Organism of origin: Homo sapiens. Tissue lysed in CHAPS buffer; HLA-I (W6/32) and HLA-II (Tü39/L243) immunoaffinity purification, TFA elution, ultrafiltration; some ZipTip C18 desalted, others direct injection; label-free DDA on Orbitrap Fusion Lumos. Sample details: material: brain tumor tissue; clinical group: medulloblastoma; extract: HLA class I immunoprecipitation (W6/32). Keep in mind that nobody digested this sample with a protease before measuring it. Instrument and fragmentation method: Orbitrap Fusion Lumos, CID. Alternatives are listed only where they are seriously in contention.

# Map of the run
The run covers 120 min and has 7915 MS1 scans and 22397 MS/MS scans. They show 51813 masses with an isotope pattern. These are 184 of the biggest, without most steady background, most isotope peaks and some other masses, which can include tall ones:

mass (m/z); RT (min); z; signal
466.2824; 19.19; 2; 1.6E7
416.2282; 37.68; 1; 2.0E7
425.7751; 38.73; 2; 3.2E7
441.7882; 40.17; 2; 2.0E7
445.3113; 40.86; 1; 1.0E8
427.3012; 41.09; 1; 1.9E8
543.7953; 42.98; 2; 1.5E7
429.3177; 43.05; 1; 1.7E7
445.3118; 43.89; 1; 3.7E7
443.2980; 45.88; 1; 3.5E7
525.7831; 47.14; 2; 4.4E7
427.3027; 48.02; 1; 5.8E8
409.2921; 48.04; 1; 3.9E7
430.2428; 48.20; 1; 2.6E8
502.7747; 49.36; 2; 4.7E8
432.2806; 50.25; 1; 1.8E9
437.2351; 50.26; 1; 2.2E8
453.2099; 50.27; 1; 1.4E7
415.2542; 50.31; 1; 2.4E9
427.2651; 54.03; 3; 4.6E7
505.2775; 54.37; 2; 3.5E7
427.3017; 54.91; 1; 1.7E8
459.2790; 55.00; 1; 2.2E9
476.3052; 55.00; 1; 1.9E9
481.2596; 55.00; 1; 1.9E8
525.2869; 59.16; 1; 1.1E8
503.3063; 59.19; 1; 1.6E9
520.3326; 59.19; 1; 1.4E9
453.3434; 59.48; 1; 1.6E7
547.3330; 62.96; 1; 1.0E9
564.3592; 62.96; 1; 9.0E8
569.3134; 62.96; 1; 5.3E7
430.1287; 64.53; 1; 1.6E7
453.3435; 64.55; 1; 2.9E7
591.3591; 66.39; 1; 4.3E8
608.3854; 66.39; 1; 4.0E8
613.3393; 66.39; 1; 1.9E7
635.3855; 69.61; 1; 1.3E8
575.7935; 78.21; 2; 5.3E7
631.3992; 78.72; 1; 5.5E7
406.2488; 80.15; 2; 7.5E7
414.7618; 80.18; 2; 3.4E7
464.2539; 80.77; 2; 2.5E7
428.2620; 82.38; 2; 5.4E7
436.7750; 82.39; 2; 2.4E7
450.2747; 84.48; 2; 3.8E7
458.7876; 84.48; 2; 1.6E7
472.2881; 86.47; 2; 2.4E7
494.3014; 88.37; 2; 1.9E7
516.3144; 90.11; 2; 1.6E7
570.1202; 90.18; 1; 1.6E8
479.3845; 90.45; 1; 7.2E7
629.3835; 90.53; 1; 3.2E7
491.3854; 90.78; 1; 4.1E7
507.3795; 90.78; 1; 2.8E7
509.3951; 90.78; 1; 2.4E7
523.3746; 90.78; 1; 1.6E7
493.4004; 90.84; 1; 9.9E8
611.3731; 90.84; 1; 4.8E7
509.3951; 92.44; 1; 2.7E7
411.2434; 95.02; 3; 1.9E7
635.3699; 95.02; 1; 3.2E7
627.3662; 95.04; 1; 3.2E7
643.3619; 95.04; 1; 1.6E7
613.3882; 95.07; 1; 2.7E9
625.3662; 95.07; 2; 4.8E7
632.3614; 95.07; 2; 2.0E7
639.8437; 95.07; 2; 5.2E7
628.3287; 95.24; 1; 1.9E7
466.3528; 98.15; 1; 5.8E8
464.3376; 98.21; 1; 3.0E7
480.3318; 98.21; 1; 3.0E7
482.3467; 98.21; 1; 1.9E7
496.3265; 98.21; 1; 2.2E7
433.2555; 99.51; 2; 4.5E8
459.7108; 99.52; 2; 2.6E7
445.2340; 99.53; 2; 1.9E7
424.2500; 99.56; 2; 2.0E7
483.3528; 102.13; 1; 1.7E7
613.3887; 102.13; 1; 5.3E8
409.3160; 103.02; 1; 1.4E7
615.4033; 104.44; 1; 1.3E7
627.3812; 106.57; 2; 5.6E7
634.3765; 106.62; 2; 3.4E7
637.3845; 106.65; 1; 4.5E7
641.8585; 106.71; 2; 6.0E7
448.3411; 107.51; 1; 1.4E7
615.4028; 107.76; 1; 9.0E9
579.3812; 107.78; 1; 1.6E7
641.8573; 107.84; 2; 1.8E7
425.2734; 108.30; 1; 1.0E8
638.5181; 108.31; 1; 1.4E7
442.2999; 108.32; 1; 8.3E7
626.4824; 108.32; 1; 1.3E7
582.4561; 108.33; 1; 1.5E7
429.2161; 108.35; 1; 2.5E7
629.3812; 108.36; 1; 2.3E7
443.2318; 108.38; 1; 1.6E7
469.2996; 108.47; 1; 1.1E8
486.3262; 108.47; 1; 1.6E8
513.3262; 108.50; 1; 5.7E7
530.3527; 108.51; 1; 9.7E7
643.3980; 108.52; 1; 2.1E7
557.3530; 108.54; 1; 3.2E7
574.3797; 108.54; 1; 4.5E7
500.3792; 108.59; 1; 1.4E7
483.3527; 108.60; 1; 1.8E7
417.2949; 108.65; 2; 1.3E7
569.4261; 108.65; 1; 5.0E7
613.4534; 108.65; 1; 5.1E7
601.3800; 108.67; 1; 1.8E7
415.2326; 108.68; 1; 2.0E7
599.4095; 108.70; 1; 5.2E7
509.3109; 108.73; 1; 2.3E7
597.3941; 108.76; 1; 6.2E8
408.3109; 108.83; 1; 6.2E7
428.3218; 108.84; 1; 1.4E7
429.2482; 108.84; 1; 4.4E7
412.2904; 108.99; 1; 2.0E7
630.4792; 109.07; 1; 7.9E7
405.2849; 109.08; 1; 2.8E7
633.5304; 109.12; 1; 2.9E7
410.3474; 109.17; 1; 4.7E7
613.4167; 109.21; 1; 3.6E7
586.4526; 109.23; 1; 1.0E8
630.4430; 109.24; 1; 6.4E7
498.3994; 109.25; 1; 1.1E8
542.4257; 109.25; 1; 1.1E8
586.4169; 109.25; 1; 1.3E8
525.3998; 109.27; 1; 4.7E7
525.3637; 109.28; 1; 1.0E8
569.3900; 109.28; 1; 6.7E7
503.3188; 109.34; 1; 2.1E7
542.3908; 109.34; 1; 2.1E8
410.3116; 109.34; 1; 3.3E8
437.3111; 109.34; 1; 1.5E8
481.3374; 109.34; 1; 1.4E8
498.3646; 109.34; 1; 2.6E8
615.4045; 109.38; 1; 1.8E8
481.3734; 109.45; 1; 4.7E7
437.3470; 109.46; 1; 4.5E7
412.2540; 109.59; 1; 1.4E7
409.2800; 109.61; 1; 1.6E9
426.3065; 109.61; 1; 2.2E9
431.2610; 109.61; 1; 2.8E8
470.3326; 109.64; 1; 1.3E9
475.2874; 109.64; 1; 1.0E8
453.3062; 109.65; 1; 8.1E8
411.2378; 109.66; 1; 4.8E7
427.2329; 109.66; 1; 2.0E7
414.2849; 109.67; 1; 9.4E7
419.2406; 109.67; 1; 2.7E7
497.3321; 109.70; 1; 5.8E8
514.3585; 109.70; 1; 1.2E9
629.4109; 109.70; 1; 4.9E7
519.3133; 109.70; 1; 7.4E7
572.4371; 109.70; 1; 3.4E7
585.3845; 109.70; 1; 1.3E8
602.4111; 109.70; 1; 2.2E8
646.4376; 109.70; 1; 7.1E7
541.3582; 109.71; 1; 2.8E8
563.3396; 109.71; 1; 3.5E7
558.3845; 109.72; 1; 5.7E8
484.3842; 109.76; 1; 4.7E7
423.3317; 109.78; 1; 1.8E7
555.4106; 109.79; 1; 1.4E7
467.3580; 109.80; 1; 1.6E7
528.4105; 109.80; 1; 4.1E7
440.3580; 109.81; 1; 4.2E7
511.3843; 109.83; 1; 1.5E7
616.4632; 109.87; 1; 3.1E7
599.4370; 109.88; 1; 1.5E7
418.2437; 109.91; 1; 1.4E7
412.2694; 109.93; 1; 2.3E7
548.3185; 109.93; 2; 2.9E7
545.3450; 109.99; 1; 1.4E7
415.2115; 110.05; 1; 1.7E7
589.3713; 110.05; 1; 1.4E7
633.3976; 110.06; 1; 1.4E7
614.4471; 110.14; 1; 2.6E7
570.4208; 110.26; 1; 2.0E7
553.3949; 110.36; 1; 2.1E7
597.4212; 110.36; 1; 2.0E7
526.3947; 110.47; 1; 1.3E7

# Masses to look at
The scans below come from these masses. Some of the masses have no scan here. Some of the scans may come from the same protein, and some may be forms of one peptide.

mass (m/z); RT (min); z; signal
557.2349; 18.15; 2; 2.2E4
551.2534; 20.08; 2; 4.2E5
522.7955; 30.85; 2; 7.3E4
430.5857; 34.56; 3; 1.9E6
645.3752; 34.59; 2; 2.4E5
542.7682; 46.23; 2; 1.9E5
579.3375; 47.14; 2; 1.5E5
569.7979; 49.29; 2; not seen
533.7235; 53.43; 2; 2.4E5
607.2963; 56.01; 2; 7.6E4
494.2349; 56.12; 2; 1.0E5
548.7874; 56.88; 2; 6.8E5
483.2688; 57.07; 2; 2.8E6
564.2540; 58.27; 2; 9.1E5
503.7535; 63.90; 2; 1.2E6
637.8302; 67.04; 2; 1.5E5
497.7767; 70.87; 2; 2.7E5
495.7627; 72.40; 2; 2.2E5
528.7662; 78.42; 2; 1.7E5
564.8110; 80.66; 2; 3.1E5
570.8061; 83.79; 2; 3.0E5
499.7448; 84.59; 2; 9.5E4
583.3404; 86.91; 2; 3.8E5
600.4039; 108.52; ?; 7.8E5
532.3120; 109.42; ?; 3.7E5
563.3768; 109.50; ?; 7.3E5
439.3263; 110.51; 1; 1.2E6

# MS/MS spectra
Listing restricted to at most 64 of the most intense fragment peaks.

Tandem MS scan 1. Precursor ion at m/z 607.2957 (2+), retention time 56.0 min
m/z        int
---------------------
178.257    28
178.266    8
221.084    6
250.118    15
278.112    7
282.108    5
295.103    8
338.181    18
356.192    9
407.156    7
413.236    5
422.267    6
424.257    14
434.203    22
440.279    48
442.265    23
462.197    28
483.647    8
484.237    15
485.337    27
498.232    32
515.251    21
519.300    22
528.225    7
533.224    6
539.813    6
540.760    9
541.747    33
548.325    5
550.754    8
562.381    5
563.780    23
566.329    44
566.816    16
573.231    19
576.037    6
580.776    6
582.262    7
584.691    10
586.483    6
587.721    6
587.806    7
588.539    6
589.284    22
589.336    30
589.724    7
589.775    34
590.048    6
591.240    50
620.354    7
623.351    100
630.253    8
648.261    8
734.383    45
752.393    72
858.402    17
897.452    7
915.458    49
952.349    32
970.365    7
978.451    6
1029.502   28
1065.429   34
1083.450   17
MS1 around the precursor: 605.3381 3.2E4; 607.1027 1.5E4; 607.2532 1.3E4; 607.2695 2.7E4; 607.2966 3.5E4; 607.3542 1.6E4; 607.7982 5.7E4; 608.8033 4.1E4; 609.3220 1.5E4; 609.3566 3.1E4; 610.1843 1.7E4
Interpreted peaks: 356.19 -> y3, 566.33 -> y5, 623.35 -> y6, 752.39 -> y7, 915.46 -> y8, 1029.50 -> y9, 515.25 -> y9^2, 563.78 -> y10^2, 462.20 -> b4, 591.24 -> b5, 648.26 -> b6, 858.40 -> b8, 498.23 -> b9^2, 541.75 -> b10^2, 338.18 -> y3-H2O, 734.38 -> y7-H2O, 897.45 -> y8-H2O, 282.11 -> b3-NH3, 573.23 -> b5-H2O, 630.25 -> b6-H2O, 434.20 -> a4, 250.12 -> int NY-CO, 278.11 -> int NY, 407.16 -> int NYE
Candidates: {"SPNYEGPLHSL": "almost certain, 99%"}
From: Transcription factor 4 (TCF4, P15884)

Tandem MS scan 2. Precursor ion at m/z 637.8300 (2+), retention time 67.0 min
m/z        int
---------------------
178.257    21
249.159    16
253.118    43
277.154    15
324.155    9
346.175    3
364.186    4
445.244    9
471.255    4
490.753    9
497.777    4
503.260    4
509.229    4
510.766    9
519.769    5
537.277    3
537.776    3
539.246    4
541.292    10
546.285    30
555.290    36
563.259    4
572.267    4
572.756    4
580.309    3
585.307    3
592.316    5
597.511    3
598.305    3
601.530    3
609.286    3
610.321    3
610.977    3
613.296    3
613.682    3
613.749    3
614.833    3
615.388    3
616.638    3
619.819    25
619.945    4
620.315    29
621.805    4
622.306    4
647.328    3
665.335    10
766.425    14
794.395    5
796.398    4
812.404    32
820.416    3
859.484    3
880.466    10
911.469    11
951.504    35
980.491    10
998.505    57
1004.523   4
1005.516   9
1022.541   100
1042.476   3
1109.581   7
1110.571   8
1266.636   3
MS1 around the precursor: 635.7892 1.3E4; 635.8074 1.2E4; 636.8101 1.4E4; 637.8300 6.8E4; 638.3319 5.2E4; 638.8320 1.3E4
Interpreted peaks: 253.12 -> y2, 324.16 -> y3, 509.23 -> y5, 665.34 -> y6, 812.40 -> y7, 911.47 -> y8, 998.51 -> y9, 277.15 -> b2, 364.19 -> b3, 610.32 -> b5, 766.43 -> b6, 880.47 -> b7, 951.50 -> b8, 1022.54 -> b9, 1109.58 -> b10, 555.29 -> b10^2, 647.33 -> y6-H2O, 794.40 -> y7-H2O, 980.49 -> y9-H2O, 490.75 -> y9-H2O^2, 346.18 -> b3-H2O, 445.24 -> b4-H2O, 592.32 -> b5-H2O, 1004.52 -> b9-H2O, 1005.52 -> b9-NH3, 503.26 -> b9-NH3^2, 546.29 -> b10-H2O^2, 249.16 -> a2
Candidates: {"IYSVFRNAASF": "almost certain, 99%"}
From: Perilipin-2 (PLIN2, Q99541)

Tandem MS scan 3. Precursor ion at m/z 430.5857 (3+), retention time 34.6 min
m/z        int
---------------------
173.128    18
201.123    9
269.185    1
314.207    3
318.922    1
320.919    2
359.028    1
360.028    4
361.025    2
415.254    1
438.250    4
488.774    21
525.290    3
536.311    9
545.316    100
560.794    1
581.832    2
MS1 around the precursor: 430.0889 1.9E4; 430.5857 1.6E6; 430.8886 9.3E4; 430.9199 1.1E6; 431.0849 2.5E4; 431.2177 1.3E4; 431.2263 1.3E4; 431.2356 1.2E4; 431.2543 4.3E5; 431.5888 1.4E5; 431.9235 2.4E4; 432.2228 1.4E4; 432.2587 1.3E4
Interpreted peaks: 438.25 -> y8^2, 488.77 -> y9^2, 545.32 -> y10^2, 201.12 -> b2, 314.21 -> b3, 415.25 -> b4, 536.31 -> y10-H2O^2, 173.13 -> a2
Candidates: {"SLLTSSKGQLQK": "highly likely, 90%"}
From: Perilipin-2 (PLIN2, Q99541)

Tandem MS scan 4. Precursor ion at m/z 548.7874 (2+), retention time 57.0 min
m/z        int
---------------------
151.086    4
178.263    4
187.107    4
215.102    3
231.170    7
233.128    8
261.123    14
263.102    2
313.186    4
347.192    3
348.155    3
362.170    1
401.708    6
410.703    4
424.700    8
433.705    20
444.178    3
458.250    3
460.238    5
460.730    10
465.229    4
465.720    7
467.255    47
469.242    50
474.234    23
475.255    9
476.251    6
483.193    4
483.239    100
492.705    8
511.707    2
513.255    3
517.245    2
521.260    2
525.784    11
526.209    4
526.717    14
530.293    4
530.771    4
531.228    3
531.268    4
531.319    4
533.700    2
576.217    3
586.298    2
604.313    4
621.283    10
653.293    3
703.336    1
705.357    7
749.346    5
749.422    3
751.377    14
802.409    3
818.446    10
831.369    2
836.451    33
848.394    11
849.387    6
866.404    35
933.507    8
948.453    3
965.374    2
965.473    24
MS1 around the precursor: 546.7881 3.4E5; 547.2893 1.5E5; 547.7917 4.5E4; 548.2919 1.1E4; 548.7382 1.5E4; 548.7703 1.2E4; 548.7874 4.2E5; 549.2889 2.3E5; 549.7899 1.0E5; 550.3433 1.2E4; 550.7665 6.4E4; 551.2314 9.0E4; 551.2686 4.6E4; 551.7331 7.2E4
Interpreted peaks: 231.17 -> y2, 749.42 -> y6, 836.45 -> y7, 933.51 -> y8, 467.26 -> y8^2, 261.12 -> b2, 348.16 -> b3, 476.25 -> b4, 604.31 -> b5, 751.38 -> b6, 866.40 -> b7, 433.71 -> b7^2, 965.47 -> b8, 483.24 -> b8^2, 475.26 -> y4-H2O, 818.45 -> y7-H2O, 458.25 -> y8-H2O^2, 586.30 -> b5-H2O, 848.39 -> b7-H2O, 424.70 -> b7-H2O^2, 948.45 -> b8-NH3, 474.23 -> b8-H2O^2, 233.13 -> a2, 187.11 -> int DV-CO, 215.10 -> int DV, 263.10 -> int FD, 313.19 -> int PSK, 362.17 -> int FDV, 703.34 -> int PSKQFD
Candidates: {"YPSKQFDVL": "almost certain, 99%"}
From: ER membrane protein complex subunit 1 (EMC1, Q8N766)

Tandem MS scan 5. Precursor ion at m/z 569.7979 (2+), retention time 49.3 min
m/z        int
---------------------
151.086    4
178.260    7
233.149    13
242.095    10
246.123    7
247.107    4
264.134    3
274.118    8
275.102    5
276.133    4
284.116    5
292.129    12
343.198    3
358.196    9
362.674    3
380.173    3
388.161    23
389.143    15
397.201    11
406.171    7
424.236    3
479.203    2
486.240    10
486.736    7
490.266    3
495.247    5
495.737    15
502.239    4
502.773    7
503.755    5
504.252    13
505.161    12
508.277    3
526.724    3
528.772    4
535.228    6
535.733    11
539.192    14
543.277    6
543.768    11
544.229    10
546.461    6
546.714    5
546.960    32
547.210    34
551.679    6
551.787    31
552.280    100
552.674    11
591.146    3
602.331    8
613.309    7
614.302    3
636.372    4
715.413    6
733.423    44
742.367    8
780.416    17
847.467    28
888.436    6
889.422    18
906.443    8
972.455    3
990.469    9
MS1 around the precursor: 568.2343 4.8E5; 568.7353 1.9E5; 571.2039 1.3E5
Interpreted peaks: 233.15 -> y2, 508.28 -> y4, 636.37 -> y5, 733.42 -> y6, 847.47 -> y7, 424.24 -> y7^2, 292.13 -> b2, 406.17 -> b3, 906.44 -> b7, 504.25 -> b8^2, 343.20 -> y3-H2O, 490.27 -> y4-H2O, 715.41 -> y6-H2O, 274.12 -> b2-H2O, 275.10 -> b2-NH3, 388.16 -> b3-H2O, 389.14 -> b3-NH3, 613.31 -> b5-H2O, 888.44 -> b7-H2O, 889.42 -> b7-NH3, 990.47 -> b8-NH3, 495.25 -> b8-H2O^2, 495.74 -> b8-NH3^2, 264.13 -> a2, 602.33 -> int PKFQT
Candidates: {"QYNPKFQTL": "almost certain, 99%"}
From: GON-4-like protein (GON4L, Q3T8J9) (or a close relative)

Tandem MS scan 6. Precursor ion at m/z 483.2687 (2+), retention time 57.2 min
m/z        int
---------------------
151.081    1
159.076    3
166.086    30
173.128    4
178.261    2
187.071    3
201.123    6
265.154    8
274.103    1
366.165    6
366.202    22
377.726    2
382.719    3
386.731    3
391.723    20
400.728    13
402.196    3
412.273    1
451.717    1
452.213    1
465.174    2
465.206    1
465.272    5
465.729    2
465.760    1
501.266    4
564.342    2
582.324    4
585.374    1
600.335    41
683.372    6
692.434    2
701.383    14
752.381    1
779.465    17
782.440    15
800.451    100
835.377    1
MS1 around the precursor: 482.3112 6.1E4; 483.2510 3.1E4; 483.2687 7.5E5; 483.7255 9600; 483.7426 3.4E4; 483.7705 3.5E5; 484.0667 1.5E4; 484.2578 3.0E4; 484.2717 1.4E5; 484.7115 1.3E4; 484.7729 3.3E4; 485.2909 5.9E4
Interpreted peaks: 166.09 -> y1, 265.15 -> y2, 366.20 -> y3, 465.27 -> y4, 564.34 -> y5, 692.43 -> y6, 779.47 -> y7, 187.07 -> b2, 274.10 -> b3, 402.20 -> b4, 501.27 -> b5, 600.34 -> b6, 701.38 -> b7, 800.45 -> b8, 400.73 -> b8^2, 582.32 -> b6-H2O, 683.37 -> b7-H2O, 782.44 -> b8-H2O, 391.72 -> b8-H2O^2, 159.08 -> a2, 173.13 -> int VT-CO, 201.12 -> int VT
Candidates: {"DASKVVTVF": "almost certain, 99%"}
From: WD repeat-containing protein 1 (WDR1, O75083)

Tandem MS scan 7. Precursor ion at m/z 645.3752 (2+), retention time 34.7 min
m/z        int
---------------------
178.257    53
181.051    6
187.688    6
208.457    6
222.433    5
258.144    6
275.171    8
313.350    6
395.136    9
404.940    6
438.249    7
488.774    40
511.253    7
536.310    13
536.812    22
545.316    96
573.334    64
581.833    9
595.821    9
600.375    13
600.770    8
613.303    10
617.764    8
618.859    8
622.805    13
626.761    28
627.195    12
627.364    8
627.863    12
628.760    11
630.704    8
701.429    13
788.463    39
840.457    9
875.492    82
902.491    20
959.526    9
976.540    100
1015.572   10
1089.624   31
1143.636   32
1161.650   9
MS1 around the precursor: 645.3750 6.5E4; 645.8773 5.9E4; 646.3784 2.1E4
The same neutral mass as scan 3, at another charge and at about the same time. Shared peaks include scan 3's y8^2, y9^2 and y10^2.
Interpreted peaks: 275.17 -> y2, 573.33 -> y5, 701.43 -> y6, 788.46 -> y7, 875.49 -> y8, 438.25 -> y8^2, 976.54 -> y9, 488.77 -> y9^2, 1089.62 -> y10, 545.32 -> y10^2, 902.49 -> b9, 1015.57 -> b10, 1143.64 -> b11, 258.14 -> y2-NH3, 536.31 -> y10-H2O^2
Candidates: {"SLLTSSKGQLQK": "almost certain, 99%"}
From: Perilipin-2 (PLIN2, Q99541)

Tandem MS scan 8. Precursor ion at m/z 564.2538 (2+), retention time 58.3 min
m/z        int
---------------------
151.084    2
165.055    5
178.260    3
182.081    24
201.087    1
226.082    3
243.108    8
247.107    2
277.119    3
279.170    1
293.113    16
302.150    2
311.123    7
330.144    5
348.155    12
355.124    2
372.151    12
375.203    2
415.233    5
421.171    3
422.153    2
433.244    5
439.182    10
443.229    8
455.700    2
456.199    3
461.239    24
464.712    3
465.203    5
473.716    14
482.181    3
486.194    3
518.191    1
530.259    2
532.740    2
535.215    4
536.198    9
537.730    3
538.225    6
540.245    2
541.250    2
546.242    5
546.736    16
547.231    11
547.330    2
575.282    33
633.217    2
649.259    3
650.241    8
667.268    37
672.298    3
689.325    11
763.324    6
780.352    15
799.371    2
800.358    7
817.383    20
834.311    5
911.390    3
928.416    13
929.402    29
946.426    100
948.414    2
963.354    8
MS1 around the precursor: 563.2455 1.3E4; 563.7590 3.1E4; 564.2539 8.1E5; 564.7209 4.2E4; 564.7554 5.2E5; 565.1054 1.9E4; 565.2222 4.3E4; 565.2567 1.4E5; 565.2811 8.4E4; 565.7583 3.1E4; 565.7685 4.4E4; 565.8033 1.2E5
Interpreted peaks: 182.08 -> y1, 311.12 -> y2, 439.18 -> y3, 667.27 -> y5, 780.35 -> y6, 201.09 -> b2, 348.16 -> b3, 461.24 -> b4, 575.28 -> b5, 689.33 -> b6, 817.38 -> b7, 946.43 -> b8, 293.11 -> y2-H2O, 421.17 -> y3-H2O, 422.15 -> y3-NH3, 535.22 -> y4-H2O, 536.20 -> y4-NH3, 649.26 -> y5-H2O, 650.24 -> y5-NH3, 763.32 -> y6-NH3, 330.14 -> b3-H2O, 443.23 -> b4-H2O, 672.30 -> b6-NH3, 799.37 -> b7-H2O, 800.36 -> b7-NH3, 928.42 -> b8-H2O, 929.40 -> b8-NH3, 433.24 -> a4, 243.11 -> int NQ, 372.15 -> int NQE, 375.20 -> int FLN, 486.19 -> int NNQE
Candidates: {"EAFLNNQEY": "almost certain, 99%"}
From: Spectrin beta chain, non-erythrocytic 1 (SPTBN1, Q01082)

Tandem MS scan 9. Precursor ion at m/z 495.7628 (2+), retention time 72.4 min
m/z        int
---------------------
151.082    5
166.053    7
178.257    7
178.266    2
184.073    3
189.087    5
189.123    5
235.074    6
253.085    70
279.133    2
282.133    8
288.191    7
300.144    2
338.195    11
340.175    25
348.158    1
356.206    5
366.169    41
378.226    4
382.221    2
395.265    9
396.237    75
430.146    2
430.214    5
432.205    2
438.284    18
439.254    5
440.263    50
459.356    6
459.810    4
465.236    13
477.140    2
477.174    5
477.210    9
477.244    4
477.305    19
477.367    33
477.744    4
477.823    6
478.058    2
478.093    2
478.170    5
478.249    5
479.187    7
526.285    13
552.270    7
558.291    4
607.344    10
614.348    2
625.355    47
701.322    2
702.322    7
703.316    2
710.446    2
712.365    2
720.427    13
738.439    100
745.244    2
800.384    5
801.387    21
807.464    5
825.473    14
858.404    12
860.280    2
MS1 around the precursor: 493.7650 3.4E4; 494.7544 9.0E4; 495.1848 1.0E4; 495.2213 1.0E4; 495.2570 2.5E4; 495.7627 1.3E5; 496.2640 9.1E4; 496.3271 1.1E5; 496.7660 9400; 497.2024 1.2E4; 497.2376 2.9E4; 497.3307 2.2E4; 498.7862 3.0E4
Interpreted peaks: 166.05 -> y1, 253.09 -> y2, 366.17 -> y3, 465.24 -> y4, 552.27 -> y5, 439.25 -> b4, 526.29 -> b5, 625.36 -> b6, 738.44 -> b7, 825.47 -> b8, 189.09 -> y2-CH4SO, 235.07 -> y2-H2O, 348.16 -> y3-H2O, 607.34 -> b6-H2O, 720.43 -> b7-H2O, 807.46 -> b8-H2O, 710.45 -> a7
Candidates: {"LPDLSVISM(+15.99)": "almost certain, 99%"}
From: Zinc finger protein 880 (ZNF880, Q6PDB4)

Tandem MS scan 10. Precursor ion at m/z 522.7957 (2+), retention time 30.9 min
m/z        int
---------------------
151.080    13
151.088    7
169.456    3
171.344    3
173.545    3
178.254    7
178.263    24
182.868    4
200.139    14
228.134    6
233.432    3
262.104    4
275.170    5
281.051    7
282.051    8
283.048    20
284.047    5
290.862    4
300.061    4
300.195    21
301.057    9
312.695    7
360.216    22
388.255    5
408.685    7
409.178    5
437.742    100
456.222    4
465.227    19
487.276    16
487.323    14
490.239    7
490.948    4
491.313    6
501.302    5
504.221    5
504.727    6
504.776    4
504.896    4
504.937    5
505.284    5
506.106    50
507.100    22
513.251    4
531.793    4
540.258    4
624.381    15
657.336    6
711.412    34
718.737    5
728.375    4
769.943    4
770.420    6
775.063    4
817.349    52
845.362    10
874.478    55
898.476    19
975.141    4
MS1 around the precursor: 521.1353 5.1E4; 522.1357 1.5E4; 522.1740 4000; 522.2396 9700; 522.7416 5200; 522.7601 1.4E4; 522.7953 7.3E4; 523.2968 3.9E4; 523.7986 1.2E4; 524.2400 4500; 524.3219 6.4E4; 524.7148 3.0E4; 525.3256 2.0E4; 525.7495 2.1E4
Interpreted peaks: 275.17 -> y2, 388.26 -> y3, 487.32 -> y4, 624.38 -> y5, 312.70 -> y5^2, 711.41 -> y6, 874.48 -> y7, 437.74 -> y7^2, 487.28 -> y8^2, 657.34 -> b6, 770.42 -> b7, 898.48 -> b8, 540.26 -> b5-H2O
Candidates: {"AVYSHVIQK": "almost certain, 99%"}
From: L-serine dehydratase/L-threonine deaminase (SDS, P20132)

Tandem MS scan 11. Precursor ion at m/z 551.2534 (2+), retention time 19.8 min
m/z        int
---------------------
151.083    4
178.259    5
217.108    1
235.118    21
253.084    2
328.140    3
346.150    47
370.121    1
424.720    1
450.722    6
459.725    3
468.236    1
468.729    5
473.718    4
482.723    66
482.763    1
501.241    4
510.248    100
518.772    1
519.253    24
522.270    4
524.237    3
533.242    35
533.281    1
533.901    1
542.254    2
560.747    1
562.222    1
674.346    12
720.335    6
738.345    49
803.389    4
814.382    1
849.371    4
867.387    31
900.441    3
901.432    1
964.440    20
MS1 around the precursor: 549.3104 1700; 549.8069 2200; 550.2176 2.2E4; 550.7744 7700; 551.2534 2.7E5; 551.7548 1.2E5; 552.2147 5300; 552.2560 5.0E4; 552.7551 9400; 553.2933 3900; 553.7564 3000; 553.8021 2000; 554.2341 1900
Interpreted peaks: 253.08 -> y2, 522.27 -> y4, 738.35 -> y6, 867.39 -> y7, 964.44 -> y8, 482.72 -> y8^2, 235.12 -> b2, 468.73 -> b8^2, 674.35 -> y6-CH4SO, 720.34 -> y6-H2O, 803.39 -> y7-CH4SO, 849.37 -> y7-H2O, 900.44 -> y8-CH4SO, 450.72 -> y8-CH4SO^2, 473.72 -> y8-H2O^2, 217.11 -> b2-H2O, 346.15 -> b3-H2O, 562.22 -> b5-H2O, 459.73 -> b8-H2O^2, 519.25 -> parent-CH4SO^2
Candidates: {"HPESERISM(+15.99)": "almost certain, 99%"}
From: Spectrin beta chain, non-erythrocytic 1 (SPTBN1, Q01082)

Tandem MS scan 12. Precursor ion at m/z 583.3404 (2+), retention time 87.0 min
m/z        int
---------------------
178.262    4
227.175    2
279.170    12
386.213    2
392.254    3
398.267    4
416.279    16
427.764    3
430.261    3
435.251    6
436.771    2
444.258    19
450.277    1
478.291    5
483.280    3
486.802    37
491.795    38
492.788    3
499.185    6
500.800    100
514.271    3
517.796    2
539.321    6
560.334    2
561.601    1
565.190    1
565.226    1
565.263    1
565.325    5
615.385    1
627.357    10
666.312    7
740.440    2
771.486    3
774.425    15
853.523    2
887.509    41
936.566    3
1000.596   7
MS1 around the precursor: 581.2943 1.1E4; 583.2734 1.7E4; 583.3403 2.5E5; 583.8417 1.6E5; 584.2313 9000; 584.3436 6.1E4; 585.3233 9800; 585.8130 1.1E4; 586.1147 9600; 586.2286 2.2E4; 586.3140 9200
Interpreted peaks: 279.17 -> y2, 392.25 -> y3, 539.32 -> y4, 936.57 -> y8, 386.21 -> b3, 514.27 -> b5, 627.36 -> b6, 774.43 -> b7, 887.51 -> b8, 444.26 -> b8^2, 1000.60 -> b9, 500.80 -> b9^2, 435.25 -> b8-H2O^2, 491.80 -> b9-H2O^2, 227.18 -> int LL
Candidates: {"TQRGALFLLF": "almost certain, 99%"}
From: Sushi repeat-containing protein SRPX2 (SRPX2, O60687)

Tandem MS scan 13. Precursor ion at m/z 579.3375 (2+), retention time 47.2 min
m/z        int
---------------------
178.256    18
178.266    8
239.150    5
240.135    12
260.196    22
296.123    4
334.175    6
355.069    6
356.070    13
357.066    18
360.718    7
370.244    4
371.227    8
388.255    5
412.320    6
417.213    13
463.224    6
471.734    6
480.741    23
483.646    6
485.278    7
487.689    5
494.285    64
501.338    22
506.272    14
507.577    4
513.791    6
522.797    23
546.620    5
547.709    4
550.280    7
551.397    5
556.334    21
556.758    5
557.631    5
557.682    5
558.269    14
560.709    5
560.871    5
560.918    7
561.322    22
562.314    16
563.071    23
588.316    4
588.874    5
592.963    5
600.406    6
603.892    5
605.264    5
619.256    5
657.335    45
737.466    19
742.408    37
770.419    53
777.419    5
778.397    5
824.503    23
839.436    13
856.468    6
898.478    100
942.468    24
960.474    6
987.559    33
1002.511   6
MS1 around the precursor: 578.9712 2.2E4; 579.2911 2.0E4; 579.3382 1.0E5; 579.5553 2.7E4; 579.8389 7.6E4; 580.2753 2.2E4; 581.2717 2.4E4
Against scan 10, this peptide measures about 113.08 Da heavier. The peaks in common include scan 10's b6, b7 and b8. Shifted by that mass: that scan's y2 to 388.26 (y3 here), y3 to 501.34 (y4 here), y4 to 600.41 (y5 here), y5 to 737.47 (y6 here), y6 to 824.50 (y7 here).
Interpreted peaks: 260.20 -> y2, 388.26 -> y3, 501.34 -> y4, 600.41 -> y5, 737.47 -> y6, 824.50 -> y7, 987.56 -> y8, 494.29 -> y8^2, 334.18 -> b3, 558.27 -> b5, 657.34 -> b6, 770.42 -> b7, 898.48 -> b8, 513.79 -> b9^2, 370.24 -> y3-H2O, 371.23 -> y3-NH3, 485.28 -> y8-H2O^2
Candidates: {"AVYSHVIQKL": "almost certain, 99%"}
From: L-serine dehydratase/L-threonine deaminase (SDS, P20132)

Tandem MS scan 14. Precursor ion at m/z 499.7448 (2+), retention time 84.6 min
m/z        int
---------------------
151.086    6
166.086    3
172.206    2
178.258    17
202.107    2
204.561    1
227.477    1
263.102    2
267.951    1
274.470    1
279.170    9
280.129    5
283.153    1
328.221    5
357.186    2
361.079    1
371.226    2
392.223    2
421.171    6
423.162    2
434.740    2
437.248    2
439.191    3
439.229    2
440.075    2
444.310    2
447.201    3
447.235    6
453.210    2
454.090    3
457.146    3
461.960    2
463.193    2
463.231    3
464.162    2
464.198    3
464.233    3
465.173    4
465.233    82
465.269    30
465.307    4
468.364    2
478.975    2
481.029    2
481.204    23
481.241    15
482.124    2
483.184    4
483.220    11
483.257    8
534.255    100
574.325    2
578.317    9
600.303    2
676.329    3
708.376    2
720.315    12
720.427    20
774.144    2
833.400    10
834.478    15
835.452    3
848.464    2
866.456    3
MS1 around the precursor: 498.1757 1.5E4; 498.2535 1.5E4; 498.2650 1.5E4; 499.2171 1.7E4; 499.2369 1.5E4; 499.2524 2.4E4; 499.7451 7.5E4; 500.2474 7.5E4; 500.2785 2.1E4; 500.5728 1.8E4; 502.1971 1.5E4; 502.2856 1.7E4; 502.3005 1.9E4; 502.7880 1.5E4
Interpreted peaks: 166.09 -> y1, 279.17 -> y2, 465.23 -> y4, 578.32 -> y5, 421.17 -> b4, 534.26 -> b5, 720.32 -> b7, 833.40 -> b8
Candidates: {"AYDAIGELF": "almost certain, 99%"}
From: Sorting nexin-18 (SNX18, Q96RF0)

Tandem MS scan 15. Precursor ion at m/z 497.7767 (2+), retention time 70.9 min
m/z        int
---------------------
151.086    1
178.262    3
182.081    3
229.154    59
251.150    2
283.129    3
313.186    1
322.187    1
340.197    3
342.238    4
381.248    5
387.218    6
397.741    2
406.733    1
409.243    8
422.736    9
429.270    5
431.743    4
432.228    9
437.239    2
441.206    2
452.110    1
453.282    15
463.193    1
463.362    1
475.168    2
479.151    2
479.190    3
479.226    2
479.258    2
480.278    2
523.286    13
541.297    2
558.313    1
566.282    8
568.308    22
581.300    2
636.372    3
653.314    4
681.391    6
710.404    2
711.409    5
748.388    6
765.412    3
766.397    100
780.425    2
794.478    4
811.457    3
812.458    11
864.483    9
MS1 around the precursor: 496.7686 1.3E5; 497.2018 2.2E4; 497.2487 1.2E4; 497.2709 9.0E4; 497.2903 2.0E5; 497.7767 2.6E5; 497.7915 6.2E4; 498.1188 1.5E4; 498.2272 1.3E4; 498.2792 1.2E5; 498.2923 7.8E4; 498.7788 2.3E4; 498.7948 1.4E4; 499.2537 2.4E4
Interpreted peaks: 229.15 -> y2, 342.24 -> y3, 429.27 -> y4, 558.31 -> y5, 437.24 -> b4, 566.28 -> b5, 653.31 -> b6, 766.40 -> b7, 748.39 -> b7-H2O, 409.24 -> a4
Candidates: {"LPPEESLPL": "almost certain, 99%"}
From: Putative hydrolase DDAH2 (DDAH2, O95865)
Probable co-eluting peptide: QALLDLHAL [z=2] - 313.19 -> b3, 340.20 -> y3, 453.28 -> y4, 541.30 -> b5, 568.31 -> y5, 681.39 -> y6, 794.48 -> y7

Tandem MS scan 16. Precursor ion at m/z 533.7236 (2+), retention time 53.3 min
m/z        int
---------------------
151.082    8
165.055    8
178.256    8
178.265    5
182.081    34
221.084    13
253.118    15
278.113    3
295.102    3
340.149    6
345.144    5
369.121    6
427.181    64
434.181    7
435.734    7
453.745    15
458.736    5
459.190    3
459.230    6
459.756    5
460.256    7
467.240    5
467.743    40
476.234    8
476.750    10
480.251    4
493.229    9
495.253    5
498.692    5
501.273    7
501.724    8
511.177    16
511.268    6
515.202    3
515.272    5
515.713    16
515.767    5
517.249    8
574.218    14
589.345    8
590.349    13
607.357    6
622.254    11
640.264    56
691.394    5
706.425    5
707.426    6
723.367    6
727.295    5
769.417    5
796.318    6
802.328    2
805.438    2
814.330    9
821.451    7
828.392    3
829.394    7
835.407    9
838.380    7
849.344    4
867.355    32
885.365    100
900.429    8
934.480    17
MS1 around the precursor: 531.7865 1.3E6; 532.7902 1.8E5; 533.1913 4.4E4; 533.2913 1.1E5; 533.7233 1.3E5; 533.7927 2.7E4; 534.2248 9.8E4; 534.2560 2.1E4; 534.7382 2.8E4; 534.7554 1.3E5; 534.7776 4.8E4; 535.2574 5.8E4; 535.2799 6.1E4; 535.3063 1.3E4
Interpreted peaks: 182.08 -> y1, 253.12 -> y2, 340.15 -> y3, 427.18 -> y4, 574.22 -> y5, 802.33 -> y7, 493.23 -> b4, 640.26 -> b5, 727.30 -> b6, 814.33 -> b7, 885.37 -> b8, 622.25 -> b5-H2O, 796.32 -> b7-H2O, 867.36 -> b8-H2O, 501.72 -> parent-CH4SO^2
Candidates: {"TYDLM(+15.99)SSAY": "almost certain, 99%"}
From: Perilipin-2 (PLIN2, Q99541)

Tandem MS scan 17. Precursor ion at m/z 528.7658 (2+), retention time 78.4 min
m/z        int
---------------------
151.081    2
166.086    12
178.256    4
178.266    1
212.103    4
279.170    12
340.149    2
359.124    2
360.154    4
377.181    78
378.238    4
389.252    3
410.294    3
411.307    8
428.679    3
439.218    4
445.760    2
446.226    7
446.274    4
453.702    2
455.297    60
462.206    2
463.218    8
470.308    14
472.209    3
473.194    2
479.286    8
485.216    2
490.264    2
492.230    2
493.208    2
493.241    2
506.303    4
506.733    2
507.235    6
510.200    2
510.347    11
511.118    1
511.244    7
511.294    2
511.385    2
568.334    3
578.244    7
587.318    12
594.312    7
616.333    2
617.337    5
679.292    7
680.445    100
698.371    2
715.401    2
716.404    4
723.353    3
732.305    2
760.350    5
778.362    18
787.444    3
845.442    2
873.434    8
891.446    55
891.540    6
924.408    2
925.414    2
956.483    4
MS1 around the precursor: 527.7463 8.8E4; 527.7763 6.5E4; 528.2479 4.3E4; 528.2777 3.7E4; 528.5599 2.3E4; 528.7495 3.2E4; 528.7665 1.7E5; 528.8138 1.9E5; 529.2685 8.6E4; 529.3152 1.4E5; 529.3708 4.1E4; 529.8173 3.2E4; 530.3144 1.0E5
Interpreted peaks: 166.09 -> y1, 279.17 -> y2, 378.24 -> y3, 479.29 -> y4, 594.31 -> y5, 723.35 -> y6, 463.22 -> b4, 578.24 -> b5, 679.29 -> b6, 778.36 -> b7, 891.45 -> b8, 760.35 -> b7-H2O, 873.43 -> b8-H2O
Candidates: {"AYVEDTVLF": "almost certain, 99%"}
From: Rho guanine nucleotide exchange factor 26 (ARHGEF26, Q96DR7)
Probable co-eluting peptide: RISLPLPNF [z=2] - 377.18 -> y3, 470.31 -> b4, 490.26 -> y4, 587.32 -> y5, 680.45 -> b6, 891.54 -> b8

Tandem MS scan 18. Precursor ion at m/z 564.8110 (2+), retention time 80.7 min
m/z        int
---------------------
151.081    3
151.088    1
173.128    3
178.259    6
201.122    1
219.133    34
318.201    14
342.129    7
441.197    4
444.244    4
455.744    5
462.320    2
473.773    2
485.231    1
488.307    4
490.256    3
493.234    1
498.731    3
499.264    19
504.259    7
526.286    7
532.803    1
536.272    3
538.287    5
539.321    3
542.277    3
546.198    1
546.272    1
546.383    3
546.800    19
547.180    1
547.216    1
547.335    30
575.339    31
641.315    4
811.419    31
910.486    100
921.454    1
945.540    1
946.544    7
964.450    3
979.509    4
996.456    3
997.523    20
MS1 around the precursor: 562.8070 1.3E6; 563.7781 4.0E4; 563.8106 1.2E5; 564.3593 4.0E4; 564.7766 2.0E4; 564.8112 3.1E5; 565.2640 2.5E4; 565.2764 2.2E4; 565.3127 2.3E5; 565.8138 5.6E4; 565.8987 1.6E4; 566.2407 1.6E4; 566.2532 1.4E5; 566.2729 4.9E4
Interpreted peaks: 219.13 -> y2, 318.20 -> y3, 488.31 -> y5, 641.32 -> b5, 811.42 -> b7, 910.49 -> b8, 455.74 -> b8^2, 997.52 -> b9, 499.26 -> b9^2, 201.12 -> y2-H2O, 979.51 -> b9-H2O, 490.26 -> b9-H2O^2
Candidates: {"SNRPWGLVSL": "about even, 45%", "IPEDVSGLVSL": "about even, 40%"}

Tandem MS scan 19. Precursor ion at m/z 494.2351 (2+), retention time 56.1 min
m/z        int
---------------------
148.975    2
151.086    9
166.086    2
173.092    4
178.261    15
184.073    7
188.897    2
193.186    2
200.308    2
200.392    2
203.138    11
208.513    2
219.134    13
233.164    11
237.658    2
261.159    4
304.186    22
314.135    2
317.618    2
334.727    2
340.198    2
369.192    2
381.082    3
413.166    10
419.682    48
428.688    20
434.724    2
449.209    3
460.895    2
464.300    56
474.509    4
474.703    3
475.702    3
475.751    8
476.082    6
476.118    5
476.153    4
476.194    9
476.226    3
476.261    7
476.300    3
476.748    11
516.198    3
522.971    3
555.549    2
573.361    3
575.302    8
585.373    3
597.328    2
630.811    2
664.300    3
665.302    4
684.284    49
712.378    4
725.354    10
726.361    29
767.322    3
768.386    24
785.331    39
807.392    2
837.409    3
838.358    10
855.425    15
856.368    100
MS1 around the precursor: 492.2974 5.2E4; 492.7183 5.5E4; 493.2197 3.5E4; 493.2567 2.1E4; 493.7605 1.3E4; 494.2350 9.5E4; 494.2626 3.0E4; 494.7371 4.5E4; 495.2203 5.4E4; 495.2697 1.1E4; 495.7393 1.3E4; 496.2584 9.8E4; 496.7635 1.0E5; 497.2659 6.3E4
Interpreted peaks: 203.14 -> y2, 304.19 -> y3, 575.30 -> y6, 413.17 -> b4, 684.28 -> b7, 785.33 -> b8, 856.37 -> b9, 767.32 -> b8-H2O, 838.36 -> b9-H2O
Candidates: {"DPAEDGVTAL": "highly likely, 90%"}
From: SH3KBP1-binding protein 1 (SHKBP1, Q8TBC3)

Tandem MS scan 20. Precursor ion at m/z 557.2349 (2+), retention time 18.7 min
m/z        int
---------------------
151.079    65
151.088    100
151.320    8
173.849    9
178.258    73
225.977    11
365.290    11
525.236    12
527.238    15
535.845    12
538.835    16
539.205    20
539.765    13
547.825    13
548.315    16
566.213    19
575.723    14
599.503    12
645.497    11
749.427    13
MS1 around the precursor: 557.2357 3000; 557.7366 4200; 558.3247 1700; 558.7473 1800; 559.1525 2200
Interpreted peaks: no assignments
Candidates: no peptide assigned

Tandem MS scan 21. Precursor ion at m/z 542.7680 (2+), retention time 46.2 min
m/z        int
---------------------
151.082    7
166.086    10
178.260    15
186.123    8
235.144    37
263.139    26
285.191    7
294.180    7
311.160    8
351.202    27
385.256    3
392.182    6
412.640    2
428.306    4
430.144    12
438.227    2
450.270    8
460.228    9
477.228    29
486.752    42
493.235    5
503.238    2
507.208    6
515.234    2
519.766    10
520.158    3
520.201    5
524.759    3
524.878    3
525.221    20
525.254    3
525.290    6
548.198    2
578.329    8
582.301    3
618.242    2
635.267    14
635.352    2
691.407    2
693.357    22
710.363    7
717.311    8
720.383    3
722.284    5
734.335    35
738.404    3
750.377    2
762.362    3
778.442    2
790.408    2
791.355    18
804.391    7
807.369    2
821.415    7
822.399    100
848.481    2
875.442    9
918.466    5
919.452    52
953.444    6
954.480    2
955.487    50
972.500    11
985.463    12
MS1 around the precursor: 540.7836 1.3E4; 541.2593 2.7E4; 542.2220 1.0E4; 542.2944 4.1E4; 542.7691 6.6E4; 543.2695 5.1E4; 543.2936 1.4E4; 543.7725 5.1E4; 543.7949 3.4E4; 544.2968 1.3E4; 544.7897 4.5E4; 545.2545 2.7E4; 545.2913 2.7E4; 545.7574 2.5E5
Interpreted peaks: 166.09 -> y1, 294.18 -> y2, 351.20 -> y3, 450.27 -> y4, 578.33 -> y5, 693.36 -> y6, 822.40 -> y7, 985.46 -> y8, 493.24 -> y8^2, 263.14 -> b2, 392.18 -> b3, 507.21 -> b4, 635.27 -> b5, 734.34 -> b6, 791.36 -> b7, 919.45 -> b8, 460.23 -> b8^2, 804.39 -> y7-H2O, 618.24 -> b5-NH3, 717.31 -> b6-NH3, 235.14 -> a2, 186.12 -> int GK, 285.19 -> int VGK
Candidates: {"VYEDQVGKF": "almost certain, 99%"}
From: ER membrane protein complex subunit 1 (EMC1, Q8N766)

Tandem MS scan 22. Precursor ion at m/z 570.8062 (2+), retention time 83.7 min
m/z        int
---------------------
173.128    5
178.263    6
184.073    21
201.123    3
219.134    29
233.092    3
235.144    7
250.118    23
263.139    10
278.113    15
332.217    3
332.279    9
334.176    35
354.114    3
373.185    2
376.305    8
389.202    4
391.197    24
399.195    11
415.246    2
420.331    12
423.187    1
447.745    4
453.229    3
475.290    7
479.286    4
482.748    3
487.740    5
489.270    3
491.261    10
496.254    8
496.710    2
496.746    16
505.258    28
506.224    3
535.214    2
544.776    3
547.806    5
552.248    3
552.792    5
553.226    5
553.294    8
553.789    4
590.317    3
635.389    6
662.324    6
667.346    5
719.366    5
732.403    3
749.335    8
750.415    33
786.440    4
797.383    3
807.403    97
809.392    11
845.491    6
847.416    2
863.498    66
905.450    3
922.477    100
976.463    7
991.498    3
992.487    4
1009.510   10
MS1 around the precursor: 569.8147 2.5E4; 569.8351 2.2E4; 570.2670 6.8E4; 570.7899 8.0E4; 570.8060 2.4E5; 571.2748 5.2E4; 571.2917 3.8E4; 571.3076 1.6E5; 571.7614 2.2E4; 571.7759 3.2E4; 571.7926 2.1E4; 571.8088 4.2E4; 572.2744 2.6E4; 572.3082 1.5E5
Interpreted peaks: 219.13 -> y2, 332.22 -> y3, 479.29 -> y4, 635.39 -> y5, 750.42 -> y6, 863.50 -> y7, 278.11 -> b2, 391.20 -> b3, 506.22 -> b4, 662.32 -> b5, 809.39 -> b6, 922.48 -> b7, 1009.51 -> b8, 505.26 -> b8^2, 201.12 -> y2-H2O, 732.40 -> y6-H2O, 845.49 -> y7-H2O, 373.19 -> b3-H2O, 905.45 -> b7-NH3, 453.23 -> b7-NH3^2, 991.50 -> b8-H2O, 992.49 -> b8-NH3, 496.25 -> b8-H2O^2, 496.75 -> b8-NH3^2, 250.12 -> a2
Candidates: {"NYLDRFLSL": "almost certain, 99%"}
From: G1/S-specific cyclin-D1 (CCND1, P24385)
Probable co-eluting peptide: FLDLTEQEF [z=2] - 423.19 -> y3, 489.27 -> b4, 590.32 -> b5, 847.42 -> b7, 976.46 -> b8

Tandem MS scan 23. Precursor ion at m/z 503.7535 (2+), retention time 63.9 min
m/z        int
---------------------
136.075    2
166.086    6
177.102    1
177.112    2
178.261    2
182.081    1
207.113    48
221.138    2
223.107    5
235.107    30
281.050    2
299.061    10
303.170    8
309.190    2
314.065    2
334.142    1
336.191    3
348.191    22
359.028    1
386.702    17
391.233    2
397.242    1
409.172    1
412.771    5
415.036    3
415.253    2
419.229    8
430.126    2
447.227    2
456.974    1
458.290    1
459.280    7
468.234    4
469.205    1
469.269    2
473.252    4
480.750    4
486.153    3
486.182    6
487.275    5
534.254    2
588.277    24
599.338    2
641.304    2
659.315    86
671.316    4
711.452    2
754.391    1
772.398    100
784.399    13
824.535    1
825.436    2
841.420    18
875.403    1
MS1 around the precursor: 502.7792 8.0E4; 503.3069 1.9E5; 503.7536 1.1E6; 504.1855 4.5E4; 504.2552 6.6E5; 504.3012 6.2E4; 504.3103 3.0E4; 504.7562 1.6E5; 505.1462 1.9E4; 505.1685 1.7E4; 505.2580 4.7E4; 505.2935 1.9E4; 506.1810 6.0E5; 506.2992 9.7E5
Interpreted peaks: 166.09 -> y1, 223.11 -> y2, 336.19 -> y3, 473.25 -> y4, 588.28 -> y5, 659.32 -> y6, 772.40 -> y7, 386.70 -> y7^2, 468.23 -> y8^2, 235.11 -> b2, 348.19 -> b3, 419.23 -> b4, 534.25 -> b5, 671.32 -> b6, 784.40 -> b7, 841.42 -> b8, 641.30 -> y6-H2O, 754.39 -> y7-H2O, 207.11 -> a2, 391.23 -> a4, 136.08 -> immonium Y
Candidates: {"AYIADHLGF": "almost certain, 99%"}
From: Ankyrin-2 (ANK2, Q01484)

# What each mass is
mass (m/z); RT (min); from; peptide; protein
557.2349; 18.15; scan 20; unknown; -
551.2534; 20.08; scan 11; HPESERISM(+15.99); SPTBN1
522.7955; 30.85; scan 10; AVYSHVIQK; SDS
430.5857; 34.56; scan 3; SLLTSSKGQLQK; PLIN2
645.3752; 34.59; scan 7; SLLTSSKGQLQK; PLIN2
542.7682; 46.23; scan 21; VYEDQVGKF; EMC1
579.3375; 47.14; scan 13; AVYSHVIQKL; SDS
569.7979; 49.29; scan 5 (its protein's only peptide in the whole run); QYNPKFQTL; GON4L (or a close relative) (rests on one peptide)
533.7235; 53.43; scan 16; TYDLM(+15.99)SSAY; PLIN2
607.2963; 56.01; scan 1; SPNYEGPLHSL; TCF4
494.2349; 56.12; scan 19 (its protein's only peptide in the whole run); DPAEDGVTAL; SHKBP1 (rests on one peptide)
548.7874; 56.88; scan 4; YPSKQFDVL; EMC1
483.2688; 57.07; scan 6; DASKVVTVF; WDR1
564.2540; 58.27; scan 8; EAFLNNQEY; SPTBN1
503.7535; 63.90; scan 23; AYIADHLGF; ANK2
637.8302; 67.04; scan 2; IYSVFRNAASF; PLIN2
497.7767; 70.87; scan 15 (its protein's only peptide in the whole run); LPPEESLPL; DDAH2 (rests on one peptide)
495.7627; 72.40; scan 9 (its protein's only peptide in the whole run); LPDLSVISM(+15.99); ZNF880 (rests on one peptide)
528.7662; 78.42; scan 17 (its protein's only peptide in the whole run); AYVEDTVLF; ARHGEF26 (rests on one peptide)
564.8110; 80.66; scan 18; SNRPWGLVSL (only a guess); -
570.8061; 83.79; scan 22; NYLDRFLSL; CCND1
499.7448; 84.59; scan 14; AYDAIGELF; SNX18
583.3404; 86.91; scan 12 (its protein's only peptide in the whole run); TQRGALFLLF; SRPX2 (rests on one peptide)
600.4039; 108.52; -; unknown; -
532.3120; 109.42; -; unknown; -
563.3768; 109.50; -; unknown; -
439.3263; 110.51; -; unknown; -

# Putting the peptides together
- Scans 2, 3, 7 and 16: 3 peptides of Perilipin-2 (PLIN2, Q99541). These scans cover residues 25-33, 353-363 and 369-380 of its 437 residues.
- Scans 4 and 21: 2 peptides of ER membrane protein complex subunit 1 (EMC1, Q8N766). These scans cover residues 22-30 and 948-956 of its 993 residues.
- Scans 8 and 11: 2 peptides of Spectrin beta chain, non-erythrocytic 1 (SPTBN1, Q01082). These scans cover residues 1182-1190 and 1663-1671 of its 2364 residues.
- Scans 10 and 13: 2 peptides of L-serine dehydratase/L-threonine deaminase (SDS, P20132). These scans cover residues 276-285 of its 328 residues.